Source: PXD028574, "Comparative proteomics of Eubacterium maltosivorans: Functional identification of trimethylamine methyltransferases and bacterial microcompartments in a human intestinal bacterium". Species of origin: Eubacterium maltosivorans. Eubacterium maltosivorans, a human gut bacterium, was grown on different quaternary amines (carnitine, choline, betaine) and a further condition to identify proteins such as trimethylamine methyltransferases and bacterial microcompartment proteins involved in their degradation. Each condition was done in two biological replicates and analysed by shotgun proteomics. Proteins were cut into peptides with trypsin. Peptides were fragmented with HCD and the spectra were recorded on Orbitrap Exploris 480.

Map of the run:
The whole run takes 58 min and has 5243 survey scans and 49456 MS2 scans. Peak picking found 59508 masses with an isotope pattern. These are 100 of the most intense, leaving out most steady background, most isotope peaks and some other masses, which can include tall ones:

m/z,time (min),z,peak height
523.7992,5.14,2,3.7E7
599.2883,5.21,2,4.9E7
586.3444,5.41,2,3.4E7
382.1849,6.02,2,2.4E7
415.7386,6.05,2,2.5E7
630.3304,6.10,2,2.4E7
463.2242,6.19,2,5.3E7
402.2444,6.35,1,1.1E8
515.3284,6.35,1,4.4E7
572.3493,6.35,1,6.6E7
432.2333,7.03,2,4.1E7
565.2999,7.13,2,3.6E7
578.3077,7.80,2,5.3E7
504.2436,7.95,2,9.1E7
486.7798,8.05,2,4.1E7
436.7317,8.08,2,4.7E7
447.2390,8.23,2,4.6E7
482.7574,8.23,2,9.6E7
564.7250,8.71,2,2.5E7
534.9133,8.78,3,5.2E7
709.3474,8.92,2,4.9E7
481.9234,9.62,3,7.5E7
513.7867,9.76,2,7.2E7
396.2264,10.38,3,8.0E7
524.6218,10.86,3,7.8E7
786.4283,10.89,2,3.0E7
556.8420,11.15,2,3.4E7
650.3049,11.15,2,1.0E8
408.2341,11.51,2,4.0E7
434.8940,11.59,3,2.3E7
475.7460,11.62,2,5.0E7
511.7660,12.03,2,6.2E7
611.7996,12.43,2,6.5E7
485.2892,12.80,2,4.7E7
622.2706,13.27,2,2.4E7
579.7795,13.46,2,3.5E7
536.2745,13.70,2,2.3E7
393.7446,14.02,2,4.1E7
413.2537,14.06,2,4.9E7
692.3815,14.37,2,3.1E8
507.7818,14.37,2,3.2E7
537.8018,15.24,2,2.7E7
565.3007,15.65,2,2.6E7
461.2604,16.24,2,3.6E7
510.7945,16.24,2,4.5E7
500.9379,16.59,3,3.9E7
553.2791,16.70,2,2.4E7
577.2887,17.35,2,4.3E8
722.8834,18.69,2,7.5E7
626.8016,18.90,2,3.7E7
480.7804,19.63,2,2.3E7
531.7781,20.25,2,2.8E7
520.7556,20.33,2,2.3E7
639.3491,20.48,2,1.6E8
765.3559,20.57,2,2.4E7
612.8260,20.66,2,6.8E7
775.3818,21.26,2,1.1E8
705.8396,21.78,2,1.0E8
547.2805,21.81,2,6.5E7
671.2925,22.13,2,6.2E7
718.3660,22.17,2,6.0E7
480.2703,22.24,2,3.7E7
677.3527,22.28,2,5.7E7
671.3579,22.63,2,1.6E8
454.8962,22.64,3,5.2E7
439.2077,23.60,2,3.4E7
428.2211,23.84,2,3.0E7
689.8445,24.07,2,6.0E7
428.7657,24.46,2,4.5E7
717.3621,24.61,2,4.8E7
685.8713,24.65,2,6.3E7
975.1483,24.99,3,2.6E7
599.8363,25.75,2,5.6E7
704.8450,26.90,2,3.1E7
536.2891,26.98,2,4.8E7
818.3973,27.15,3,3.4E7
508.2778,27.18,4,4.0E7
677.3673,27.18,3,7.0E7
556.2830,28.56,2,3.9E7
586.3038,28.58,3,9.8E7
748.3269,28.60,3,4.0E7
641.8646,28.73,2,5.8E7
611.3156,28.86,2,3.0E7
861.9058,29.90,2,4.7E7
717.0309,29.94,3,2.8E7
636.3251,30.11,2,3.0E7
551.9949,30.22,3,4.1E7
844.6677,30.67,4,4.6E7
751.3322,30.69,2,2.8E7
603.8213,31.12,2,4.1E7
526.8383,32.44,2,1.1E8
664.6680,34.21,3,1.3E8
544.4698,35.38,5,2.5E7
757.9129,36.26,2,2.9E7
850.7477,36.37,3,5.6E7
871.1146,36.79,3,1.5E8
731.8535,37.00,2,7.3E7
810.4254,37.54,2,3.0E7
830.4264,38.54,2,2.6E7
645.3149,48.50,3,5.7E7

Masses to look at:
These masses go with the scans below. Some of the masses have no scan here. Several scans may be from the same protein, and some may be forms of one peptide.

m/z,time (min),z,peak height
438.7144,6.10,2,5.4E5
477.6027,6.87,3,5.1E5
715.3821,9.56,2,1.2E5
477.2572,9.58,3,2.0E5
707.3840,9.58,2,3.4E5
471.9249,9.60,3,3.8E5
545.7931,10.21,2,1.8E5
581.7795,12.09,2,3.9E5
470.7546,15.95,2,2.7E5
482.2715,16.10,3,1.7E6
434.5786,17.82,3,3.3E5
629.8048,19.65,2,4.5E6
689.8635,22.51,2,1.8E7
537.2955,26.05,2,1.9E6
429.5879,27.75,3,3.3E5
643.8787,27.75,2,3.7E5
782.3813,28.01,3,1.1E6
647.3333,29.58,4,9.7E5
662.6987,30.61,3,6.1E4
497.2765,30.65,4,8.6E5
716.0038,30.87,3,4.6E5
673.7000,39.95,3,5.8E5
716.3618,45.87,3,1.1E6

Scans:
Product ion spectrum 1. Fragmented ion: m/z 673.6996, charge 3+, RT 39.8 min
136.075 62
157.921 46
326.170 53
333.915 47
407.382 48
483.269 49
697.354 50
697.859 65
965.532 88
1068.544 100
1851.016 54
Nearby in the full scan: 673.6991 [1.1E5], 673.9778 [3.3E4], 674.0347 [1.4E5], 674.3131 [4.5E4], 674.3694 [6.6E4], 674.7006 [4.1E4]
Candidates:
  LGPLDIQTICPSHGLIWR [60%]
  none of these [40%]
Protein: FprA family A-type flavoprotein (CPZ25_007960, A0A4P9C991), if the peptide is right
Peak assignments: internal-PLD at 326.17 | y8++ at 483.27 | y12-NH3++ at 697.35 | y12-NH3++ isotope at 697.86 | y8+ at 965.53 | y9+ at 1068.54

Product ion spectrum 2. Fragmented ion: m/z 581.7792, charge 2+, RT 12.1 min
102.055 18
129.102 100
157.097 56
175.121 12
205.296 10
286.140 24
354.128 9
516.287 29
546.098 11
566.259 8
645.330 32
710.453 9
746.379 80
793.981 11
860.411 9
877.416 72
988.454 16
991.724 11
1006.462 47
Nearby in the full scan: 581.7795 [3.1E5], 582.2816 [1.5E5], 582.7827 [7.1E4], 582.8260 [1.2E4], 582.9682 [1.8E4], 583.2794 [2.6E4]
Candidates:
  GVEMTENNLR [99%]
Protein: Putative competence-damage inducible protein (cinA, A0A4P9C4J1)
Peak assignments: Imm-E at 102.06 | a2+ at 129.10 | b2+ at 157.10 | y1+ at 175.12 | b3+ at 286.14 | y4+ at 516.29 | y5+ at 645.33 | y6+ at 746.38 | y7+ at 877.42 | b9+ at 988.45 | y8+ at 1006.46

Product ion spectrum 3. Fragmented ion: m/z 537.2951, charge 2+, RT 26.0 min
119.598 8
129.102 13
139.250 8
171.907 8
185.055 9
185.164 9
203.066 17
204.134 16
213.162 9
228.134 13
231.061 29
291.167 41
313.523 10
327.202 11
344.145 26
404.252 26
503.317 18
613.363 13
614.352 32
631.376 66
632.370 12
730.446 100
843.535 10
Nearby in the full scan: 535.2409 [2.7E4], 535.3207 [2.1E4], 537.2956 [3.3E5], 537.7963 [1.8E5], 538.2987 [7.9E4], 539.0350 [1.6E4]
Candidates:
  DDIVQVISGK [99%]
Protein: Large ribosomal subunit protein uL24 (rplX, A0A4P9C847)
Peak assignments: y1-H2O+ at 129.10 | internal-IV-CO at 185.16 | a2+ at 203.07 | y2+ at 204.13 | internal-IV at 213.16 | internal-VQ at 228.13 | b2+ at 231.06 | y3+ at 291.17 | internal-VQV at 327.20 | b3+ at 344.15 | y4+ at 404.25 | y5+ at 503.32 | y6-H2O+ at 613.36 | y6-NH3+ at 614.35 | y6+ at 631.38 | y7+ at 730.45 | y8+ at 843.54

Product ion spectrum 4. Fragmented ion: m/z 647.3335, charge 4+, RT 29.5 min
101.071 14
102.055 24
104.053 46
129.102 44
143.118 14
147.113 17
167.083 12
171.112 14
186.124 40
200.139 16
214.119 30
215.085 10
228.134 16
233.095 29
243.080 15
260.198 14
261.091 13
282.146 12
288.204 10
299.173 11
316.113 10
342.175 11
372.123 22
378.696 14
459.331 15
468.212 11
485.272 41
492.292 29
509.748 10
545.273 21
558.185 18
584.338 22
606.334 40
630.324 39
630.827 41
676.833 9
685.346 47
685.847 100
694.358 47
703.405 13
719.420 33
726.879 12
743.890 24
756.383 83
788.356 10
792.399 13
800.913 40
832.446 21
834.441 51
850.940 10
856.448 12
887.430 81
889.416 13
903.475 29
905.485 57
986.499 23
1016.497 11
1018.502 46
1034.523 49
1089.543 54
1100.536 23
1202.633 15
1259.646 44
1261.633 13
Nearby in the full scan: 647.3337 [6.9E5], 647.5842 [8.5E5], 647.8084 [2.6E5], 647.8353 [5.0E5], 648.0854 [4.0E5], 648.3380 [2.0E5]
Candidates:
  AKADVVGDMVNVQGLADAEDEAKLK [99%]
Protein: FprA family A-type flavoprotein (CPZ25_007960, A0A4P9C991)
Peak assignments: Imm-Q at 101.07 | Imm-E at 102.06 | Imm-M at 104.05 | y1-H2O+ at 129.10 | internal-GL-CO at 143.12 | y1+ at 147.11 | internal-GL at 171.11 | internal-VN-CO at 186.12 | b2+ at 200.14 | internal-VN at 214.12 | internal-VQ at 228.13 | y2+ at 260.20 | internal-QGL at 299.17 | internal-DAE at 316.11 | internal-NVQ at 342.18 | b8++ at 378.70 | y4+ at 459.33 | b5+ at 485.27 | y9++ at 509.75 | y10++ at 545.27 | b6+ at 584.34 | y12++ at 630.32 | y12++ isotope at 630.83 | y13-H2O++ at 685.35 | y13-NH3++ at 685.85 | y13++ at 694.36 | y6+ at 703.41 | y14++ at 743.89 | b8+ at 756.38 | y15-NH3++ at 792.40 | y15++ at 800.91 | y7+ at 832.45 | b9+ at 887.43 | y8+ at 903.48 | b10+ at 986.50 | y9+ at 1018.50 | y10+ at 1089.54 | b11+ at 1100.54 | y11+ at 1202.63 | y12+ at 1259.65

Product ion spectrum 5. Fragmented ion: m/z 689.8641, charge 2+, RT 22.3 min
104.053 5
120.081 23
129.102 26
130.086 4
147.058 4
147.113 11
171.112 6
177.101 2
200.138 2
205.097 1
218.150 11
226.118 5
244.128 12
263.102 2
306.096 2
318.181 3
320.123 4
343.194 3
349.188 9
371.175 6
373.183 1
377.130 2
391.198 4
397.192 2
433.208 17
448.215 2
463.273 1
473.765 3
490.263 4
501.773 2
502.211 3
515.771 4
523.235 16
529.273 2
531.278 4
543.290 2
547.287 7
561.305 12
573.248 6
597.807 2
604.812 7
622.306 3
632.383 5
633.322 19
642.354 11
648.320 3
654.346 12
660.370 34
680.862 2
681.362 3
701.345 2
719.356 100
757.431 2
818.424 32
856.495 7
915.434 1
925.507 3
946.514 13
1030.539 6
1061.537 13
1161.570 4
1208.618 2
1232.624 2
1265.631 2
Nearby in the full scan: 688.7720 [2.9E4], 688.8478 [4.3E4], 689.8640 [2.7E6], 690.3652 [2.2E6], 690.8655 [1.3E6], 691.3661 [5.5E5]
Candidates: none found

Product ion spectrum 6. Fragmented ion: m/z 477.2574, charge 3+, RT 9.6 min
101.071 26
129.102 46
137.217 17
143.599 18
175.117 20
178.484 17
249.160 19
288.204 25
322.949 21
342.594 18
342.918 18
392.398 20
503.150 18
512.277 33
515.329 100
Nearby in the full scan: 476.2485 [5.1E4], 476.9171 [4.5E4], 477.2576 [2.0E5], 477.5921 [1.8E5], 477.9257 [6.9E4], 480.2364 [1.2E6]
Candidates:
  KPSQAM[Oxidation]QQGGIIR [90%]
Protein: Large ribosomal subunit protein uL24 (rplX, A0A4P9C847)
Peak assignments: Imm-Q at 101.07 | y1+ at 175.12 | y2+ at 288.20 | b5+ at 512.28 | y5+ at 515.33

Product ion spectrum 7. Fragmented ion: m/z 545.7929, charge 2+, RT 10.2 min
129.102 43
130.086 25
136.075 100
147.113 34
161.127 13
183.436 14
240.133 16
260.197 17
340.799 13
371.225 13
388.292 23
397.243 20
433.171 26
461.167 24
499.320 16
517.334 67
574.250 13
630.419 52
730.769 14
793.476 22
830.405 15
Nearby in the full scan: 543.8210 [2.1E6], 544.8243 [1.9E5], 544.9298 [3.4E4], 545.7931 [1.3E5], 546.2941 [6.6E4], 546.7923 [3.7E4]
Candidates:
  [Gln->pyro-Glu]-QGEYIEKIK [99%]
Protein: FprA family A-type flavoprotein (CPZ25_007960, A0A4P9C991)
Peak assignments: y1-H2O+ at 129.10 | y1-NH3+ at 130.09 | Imm-Y at 136.08 | y1+ at 147.11 | y2+ at 260.20 | y3+ at 388.29 | y6++ at 397.24 | a4+ at 433.17 | b4+ at 461.17 | y4-H2O+ at 499.32 | y4+ at 517.33 | b5+ at 574.25 | y5+ at 630.42 | y6+ at 793.48

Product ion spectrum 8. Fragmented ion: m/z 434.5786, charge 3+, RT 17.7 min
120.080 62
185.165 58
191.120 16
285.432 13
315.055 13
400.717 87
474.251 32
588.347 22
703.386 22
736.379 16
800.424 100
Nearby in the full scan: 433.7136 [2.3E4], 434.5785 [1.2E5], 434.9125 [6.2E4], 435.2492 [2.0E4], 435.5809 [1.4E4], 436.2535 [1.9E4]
Candidates:
  VLAAFPDEGKVR [90%]
Protein: Large ribosomal subunit protein uL24 (rplX, A0A4P9C847)
Peak assignments: Imm-F at 120.08 | a2+ at 185.17 | y7++ at 400.72 | y8++ at 474.25 | y5+ at 588.35 | y7+ at 800.42

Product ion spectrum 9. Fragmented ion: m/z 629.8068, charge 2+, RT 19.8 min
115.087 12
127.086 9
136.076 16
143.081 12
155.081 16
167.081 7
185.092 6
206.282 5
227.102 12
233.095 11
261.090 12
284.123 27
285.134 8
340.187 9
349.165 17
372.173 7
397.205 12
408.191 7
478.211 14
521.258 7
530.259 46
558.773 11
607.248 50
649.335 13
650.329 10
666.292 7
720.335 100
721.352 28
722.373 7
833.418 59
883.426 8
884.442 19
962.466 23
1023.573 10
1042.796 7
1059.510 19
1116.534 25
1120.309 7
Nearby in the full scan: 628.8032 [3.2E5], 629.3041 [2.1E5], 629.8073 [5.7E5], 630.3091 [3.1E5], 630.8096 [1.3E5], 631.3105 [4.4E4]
Candidates:
  AAGPELLEEC[Propionamide]R [75%]
  none of these [25%]
Protein: O-acetyl-ADP-ribose deacetylase (CPZ25_000315, A0A4P9CCY0), if the peptide is right
Peak assignments: a2+ at 115.09 | internal-GP-CO at 127.09 | b2+ at 143.08 | internal-GP at 155.08 | internal-PE at 227.10 | internal-GPE at 284.12 | internal-PEL at 340.19 | y2+ at 349.17 | internal-LEE at 372.17 | internal-GPEL at 397.21 | b5-H2O+ at 408.19 | y3+ at 478.21 | y8-H2O++ at 521.26 | y8++ at 530.26 | y9++ at 558.77 | y4+ at 607.25 | y5+ at 720.34 | y6+ at 833.42 | y7+ at 962.47 | y8+ at 1059.51 | y9+ at 1116.53

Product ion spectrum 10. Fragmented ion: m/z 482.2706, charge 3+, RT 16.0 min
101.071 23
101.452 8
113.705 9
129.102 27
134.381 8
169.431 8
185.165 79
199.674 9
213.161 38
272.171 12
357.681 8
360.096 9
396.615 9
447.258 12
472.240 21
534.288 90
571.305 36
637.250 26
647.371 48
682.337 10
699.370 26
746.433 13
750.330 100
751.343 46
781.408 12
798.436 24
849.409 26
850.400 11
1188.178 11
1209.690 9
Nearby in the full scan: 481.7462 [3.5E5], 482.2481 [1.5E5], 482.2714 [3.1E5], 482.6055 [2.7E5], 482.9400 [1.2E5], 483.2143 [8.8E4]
Candidates:
  KDDIVQVISGKDK [99%]
Protein: Large ribosomal subunit protein uL24 (rplX, A0A4P9C847)
Peak assignments: Imm-Q at 101.07 | y1-H2O+ at 129.10 | y4+ at 447.26 | b4+ at 472.24 | y5+ at 534.29 | b5+ at 571.31 | y6+ at 647.37 | b6-NH3+ at 682.34 | b6+ at 699.37 | y7+ at 746.43 | b7-NH3+ at 781.41 | b7+ at 798.44

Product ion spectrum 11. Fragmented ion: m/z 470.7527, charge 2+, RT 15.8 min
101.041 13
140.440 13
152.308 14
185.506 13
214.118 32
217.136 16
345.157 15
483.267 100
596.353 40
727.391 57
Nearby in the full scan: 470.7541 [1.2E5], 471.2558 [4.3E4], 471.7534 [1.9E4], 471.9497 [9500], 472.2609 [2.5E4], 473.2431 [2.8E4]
Candidates:
  GGVMLPNPR [90%]
Protein: Putative competence-damage inducible protein (cinA, A0A4P9C4J1)
Peak assignments: b3+ at 214.12 | b4+ at 345.16 | y4+ at 483.27 | y5+ at 596.35 | y6+ at 727.39

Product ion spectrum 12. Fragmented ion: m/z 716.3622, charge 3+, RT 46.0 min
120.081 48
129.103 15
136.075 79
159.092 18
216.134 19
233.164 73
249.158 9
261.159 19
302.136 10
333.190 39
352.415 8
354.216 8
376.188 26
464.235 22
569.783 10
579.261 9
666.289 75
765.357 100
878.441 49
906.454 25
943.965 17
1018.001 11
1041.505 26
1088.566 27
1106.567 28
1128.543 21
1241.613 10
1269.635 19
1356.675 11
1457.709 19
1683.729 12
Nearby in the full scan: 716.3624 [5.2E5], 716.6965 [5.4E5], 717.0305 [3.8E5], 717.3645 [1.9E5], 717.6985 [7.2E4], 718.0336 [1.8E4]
Candidates:
  LFDVSKTDISYIVSDMWK [99%]
Protein: FprA family A-type flavoprotein (CPZ25_007960, A0A4P9C991)
Peak assignments: Imm-F at 120.08 | y1-H2O+ at 129.10 | Imm-Y at 136.08 | Imm-W at 159.09 | internal-SK at 216.13 | a2+ at 233.16 | b2+ at 261.16 | internal-DVS at 302.14 | y2+ at 333.19 | b3+ at 376.19 | y3+ at 464.24 | y4+ at 579.26 | y5+ at 666.29 | y6+ at 765.36 | y7+ at 878.44 | b8+ at 906.45 | y16++ at 943.97 | y8+ at 1041.51 | b10-H2O+ at 1088.57 | b10+ at 1106.57 | y9+ at 1128.54 | y10+ at 1241.61 | b11+ at 1269.64 | y11+ at 1356.68 | y12+ at 1457.71

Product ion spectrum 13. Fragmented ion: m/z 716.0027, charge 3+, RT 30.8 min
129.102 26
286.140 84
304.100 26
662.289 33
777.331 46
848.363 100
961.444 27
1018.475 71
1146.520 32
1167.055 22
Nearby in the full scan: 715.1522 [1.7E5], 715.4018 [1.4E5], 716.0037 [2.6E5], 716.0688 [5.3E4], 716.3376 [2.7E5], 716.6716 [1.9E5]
Candidates:
  ADVVGDMVNVQGLADAEDEAK [90%]
Protein: FprA family A-type flavoprotein (CPZ25_007960, A0A4P9C991)
Peak assignments: y1-H2O+ at 129.10 | b3+ at 286.14 | y6+ at 662.29 | y7+ at 777.33 | y8+ at 848.36 | y9+ at 961.44 | y10+ at 1018.48 | y11+ at 1146.52

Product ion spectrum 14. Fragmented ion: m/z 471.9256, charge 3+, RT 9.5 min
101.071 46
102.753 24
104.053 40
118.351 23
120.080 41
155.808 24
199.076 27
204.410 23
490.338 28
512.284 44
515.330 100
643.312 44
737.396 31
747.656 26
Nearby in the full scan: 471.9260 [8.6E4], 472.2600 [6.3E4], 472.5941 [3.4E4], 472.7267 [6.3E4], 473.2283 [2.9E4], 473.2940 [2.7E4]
Candidates:
  KPSQAMQQGGIIR [90%]
Protein: Large ribosomal subunit protein uL24 (rplX, A0A4P9C847)
Peak assignments: Imm-Q at 101.07 | Imm-M at 104.05 | b5+ at 512.28 | y5+ at 515.33 | b6+ at 643.31

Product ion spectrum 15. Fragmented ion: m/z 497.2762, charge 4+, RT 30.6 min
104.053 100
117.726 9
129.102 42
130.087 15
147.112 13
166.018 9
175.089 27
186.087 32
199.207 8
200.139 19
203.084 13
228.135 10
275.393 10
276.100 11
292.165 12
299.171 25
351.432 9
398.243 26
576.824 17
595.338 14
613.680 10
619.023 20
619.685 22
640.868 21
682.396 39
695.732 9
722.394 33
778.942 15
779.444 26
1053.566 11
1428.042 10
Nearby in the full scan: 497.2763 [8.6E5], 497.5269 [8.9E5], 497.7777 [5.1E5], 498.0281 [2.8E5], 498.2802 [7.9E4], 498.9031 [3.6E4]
Candidates:
  MANLLYKVEEIGVKNHK [99%]
Protein: FprA family A-type flavoprotein (CPZ25_007960, A0A4P9C991)
Peak assignments: Imm-M at 104.05 | y1-H2O+ at 129.10 | y1-NH3+ at 130.09 | y1+ at 147.11 | a2+ at 175.09 | internal-AN at 186.09 | b2+ at 203.08 | y6+++ at 228.14 | internal-YK at 292.17 | internal-ANL at 299.17 | y7++ at 398.24 | y10++ at 576.82 | y15+++ at 595.34 | y16+++ at 619.02 | y11++ at 640.87 | y6+ at 682.40 | y12++ at 722.39 | y13++ at 778.94 | y13++ isotope at 779.44 | y9+ at 1053.57

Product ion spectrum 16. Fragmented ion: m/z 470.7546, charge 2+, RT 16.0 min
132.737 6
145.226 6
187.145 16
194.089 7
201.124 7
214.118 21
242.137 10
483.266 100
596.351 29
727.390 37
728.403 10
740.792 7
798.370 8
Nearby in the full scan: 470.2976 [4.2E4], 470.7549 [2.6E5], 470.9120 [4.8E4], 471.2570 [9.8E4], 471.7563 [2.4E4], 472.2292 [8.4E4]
The same precursor as scan 11 and at about the same time. The peaks in common include that scan's b3+, y4+, y5+ and y6+.
Candidates:
  GGVMLPNPR [90%]
Protein: Putative competence-damage inducible protein (cinA, A0A4P9C4J1)
Peak assignments: b3+ at 214.12 | y4++ at 242.14 | y4+ at 483.27 | y5+ at 596.35 | y6+ at 727.39

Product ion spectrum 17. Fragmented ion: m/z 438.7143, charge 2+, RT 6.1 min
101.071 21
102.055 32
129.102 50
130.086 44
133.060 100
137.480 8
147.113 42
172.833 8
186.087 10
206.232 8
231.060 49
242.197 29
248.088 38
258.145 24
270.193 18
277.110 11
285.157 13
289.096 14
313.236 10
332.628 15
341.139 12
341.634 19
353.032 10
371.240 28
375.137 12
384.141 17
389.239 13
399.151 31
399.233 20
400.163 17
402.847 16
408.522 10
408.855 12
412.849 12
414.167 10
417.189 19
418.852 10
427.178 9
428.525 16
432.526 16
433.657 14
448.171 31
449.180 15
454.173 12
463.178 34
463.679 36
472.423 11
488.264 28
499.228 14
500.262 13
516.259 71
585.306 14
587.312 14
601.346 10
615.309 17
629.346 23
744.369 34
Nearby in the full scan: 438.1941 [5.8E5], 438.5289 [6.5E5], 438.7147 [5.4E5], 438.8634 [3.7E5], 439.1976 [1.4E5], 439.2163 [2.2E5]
Candidates:
  KCGQVLDN [75%]
  none of these [25%]
Protein: Large ribosomal subunit protein uL24 (rplX, A0A4P9C847), if the peptide is right
Peak assignments: Imm-Q at 101.07 | y1+ at 133.06 | y2-NH3+ at 231.06 | y2+ at 248.09 | internal-GQV at 285.16 | internal-CGQ at 289.10 | b4-NH3+ at 400.16 | b4+ at 417.19 | a5+ at 488.26 | b5-NH3+ at 499.23 | b5+ at 516.26 | a6+ at 601.35 | b6+ at 629.35 | b7+ at 744.37

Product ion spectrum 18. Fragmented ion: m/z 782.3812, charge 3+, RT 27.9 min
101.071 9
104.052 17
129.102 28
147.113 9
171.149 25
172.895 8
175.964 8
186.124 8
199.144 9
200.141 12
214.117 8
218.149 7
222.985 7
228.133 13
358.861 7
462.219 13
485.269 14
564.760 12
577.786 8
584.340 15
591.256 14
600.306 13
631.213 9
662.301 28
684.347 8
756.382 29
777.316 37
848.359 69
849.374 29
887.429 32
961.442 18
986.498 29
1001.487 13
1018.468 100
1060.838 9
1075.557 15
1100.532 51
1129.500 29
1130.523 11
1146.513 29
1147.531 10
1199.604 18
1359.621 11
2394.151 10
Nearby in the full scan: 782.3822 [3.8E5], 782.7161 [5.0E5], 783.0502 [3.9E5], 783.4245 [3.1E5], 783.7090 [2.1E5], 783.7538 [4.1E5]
Compared with scan 13, this peptide measures about 199.14 Da heavier. The peaks in common include that scan's y6+, y7+, y8+, y9+, y10+ and y11+. Moved by the same mass: scan 13's b3+ to 485.27 (b5+ here).
Candidates:
  AKADVVGDMVNVQGLADAEDEAK [99%]
Protein: FprA family A-type flavoprotein (CPZ25_007960, A0A4P9C991)
Peak assignments: Imm-Q at 101.07 | Imm-M at 104.05 | y1-H2O+ at 129.10 | y1+ at 147.11 | internal-VV-CO at 171.15 | internal-VN-CO at 186.12 | internal-VV at 199.14 | b2+ at 200.14 | internal-VN at 214.12 | y2+ at 218.15 | internal-VQ at 228.13 | y4+ at 462.22 | b5+ at 485.27 | y11-H2O++ at 564.76 | b6+ at 584.34 | y5+ at 591.26 | b12++ at 600.31 | y6+ at 662.30 | b14-NH3++ at 684.35 | b8+ at 756.38 | y7+ at 777.32 | y8+ at 848.36 | b9+ at 887.43 | y9+ at 961.44 | b10+ at 986.50 | y10+ at 1018.47 | b11+ at 1100.53 | y11-NH3+ at 1129.50 | y11+ at 1146.51 | b12+ at 1199.60 | y13+ at 1359.62

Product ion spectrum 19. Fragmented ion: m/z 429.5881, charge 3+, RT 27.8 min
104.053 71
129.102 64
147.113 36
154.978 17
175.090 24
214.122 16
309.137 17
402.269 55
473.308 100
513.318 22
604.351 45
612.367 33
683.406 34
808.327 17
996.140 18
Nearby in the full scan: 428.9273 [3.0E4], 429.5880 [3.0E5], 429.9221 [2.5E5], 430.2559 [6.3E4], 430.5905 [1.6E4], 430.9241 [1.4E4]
Candidates:
  LKALADAMAAAIK [90%]
Protein: FprA family A-type flavoprotein (CPZ25_007960, A0A4P9C991)
Peak assignments: Imm-M at 104.05 | y1-H2O+ at 129.10 | y1+ at 147.11 | y4+ at 402.27 | y5+ at 473.31 | y6+ at 604.35 | b6+ at 612.37 | b7+ at 683.41

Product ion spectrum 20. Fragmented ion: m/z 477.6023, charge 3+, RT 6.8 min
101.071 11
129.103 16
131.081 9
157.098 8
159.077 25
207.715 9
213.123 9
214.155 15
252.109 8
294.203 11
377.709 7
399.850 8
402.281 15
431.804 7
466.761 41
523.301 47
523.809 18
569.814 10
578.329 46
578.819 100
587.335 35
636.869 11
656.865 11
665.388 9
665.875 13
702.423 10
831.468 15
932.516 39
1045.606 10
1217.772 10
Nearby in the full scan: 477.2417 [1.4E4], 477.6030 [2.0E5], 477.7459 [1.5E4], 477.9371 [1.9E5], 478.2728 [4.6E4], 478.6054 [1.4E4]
Candidates:
  TGVQITEDGKKVR [99%]
Protein: Large ribosomal subunit protein uL24 (rplX, A0A4P9C847)
Peak assignments: Imm-Q at 101.07 | internal-GV-CO at 129.10 | a2+ at 131.08 | internal-GV at 157.10 | b2+ at 159.08 | y5++ at 294.20 | y3+ at 402.28 | y8++ at 466.76 | y9++ at 523.30 | y10-H2O++ at 578.33 | y10-NH3++ at 578.82 | y10++ at 587.34 | y11++ at 636.87 | y12-NH3++ at 656.87 | y12++ at 665.39 | y6+ at 702.42 | y7+ at 831.47 | y8+ at 932.52 | y9+ at 1045.61

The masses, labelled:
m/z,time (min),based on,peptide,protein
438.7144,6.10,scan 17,KCGQVLDN (uncertain),"rplX, if the peptide is right"
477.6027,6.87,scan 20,TGVQITEDGKKVR,rplX
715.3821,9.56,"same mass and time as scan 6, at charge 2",KPSQAM[Oxidation]QQGGIIR,rplX
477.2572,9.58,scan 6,KPSQAM[Oxidation]QQGGIIR,rplX
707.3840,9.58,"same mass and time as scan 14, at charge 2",KPSQAMQQGGIIR,rplX
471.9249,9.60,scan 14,KPSQAMQQGGIIR,rplX
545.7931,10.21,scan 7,[Gln->pyro-Glu]-QGEYIEKIK,FprA family A-type flavoprotein (A0A4P9C991)
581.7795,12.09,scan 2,GVEMTENNLR,cinA
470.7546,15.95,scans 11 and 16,GGVMLPNPR,cinA
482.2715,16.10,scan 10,KDDIVQVISGKDK,rplX
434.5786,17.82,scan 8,VLAAFPDEGKVR,rplX
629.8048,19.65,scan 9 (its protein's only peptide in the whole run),AAGPELLEEC[Propionamide]R (uncertain),"O-acetyl-ADP-ribose deacetylase (A0A4P9CCY0), if the peptide is right (rests on one peptide)"
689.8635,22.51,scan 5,not assigned,-
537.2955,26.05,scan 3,DDIVQVISGK,rplX
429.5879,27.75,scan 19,LKALADAMAAAIK,FprA family A-type flavoprotein (A0A4P9C991)
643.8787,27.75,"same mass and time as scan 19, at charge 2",LKALADAMAAAIK,FprA family A-type flavoprotein (A0A4P9C991)
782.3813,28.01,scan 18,AKADVVGDMVNVQGLADAEDEAK,FprA family A-type flavoprotein (A0A4P9C991)
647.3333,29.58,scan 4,AKADVVGDMVNVQGLADAEDEAKLK,FprA family A-type flavoprotein (A0A4P9C991)
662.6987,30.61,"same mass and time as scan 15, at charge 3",MANLLYKVEEIGVKNHK,FprA family A-type flavoprotein (A0A4P9C991)
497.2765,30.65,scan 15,MANLLYKVEEIGVKNHK,FprA family A-type flavoprotein (A0A4P9C991)
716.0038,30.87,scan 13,ADVVGDMVNVQGLADAEDEAK,FprA family A-type flavoprotein (A0A4P9C991)
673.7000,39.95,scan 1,LGPLDIQTICPSHGLIWR (uncertain),"FprA family A-type flavoprotein (A0A4P9C991), if the peptide is right"
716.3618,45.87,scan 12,LFDVSKTDISYIVSDMWK,FprA family A-type flavoprotein (A0A4P9C991)

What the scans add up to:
- Scans 2, 11 and 16: 2 peptides of Putative competence-damage inducible protein (cinA, A0A4P9C4J1). These scans cover residues 107-116 and 123-131 of its 413 residues.
- Scans 3, 6, 8, 10, 14 and 20: 5 peptides of Large ribosomal subunit protein uL24 (rplX, A0A4P9C847). These scans cover residues 9-21, 27-38, 50-62 and 85-97 of its 108 residues. Scan 17 may belong here too.
- Scans 4, 7, 12, 13, 15, 18 and 19: 7 peptides of FprA family A-type flavoprotein (CPZ25_007960, A0A4P9C991). These scans cover residues 57-65, 284-301, 320-336 and 360-395 of its 395 residues. Scan 1 may belong here too.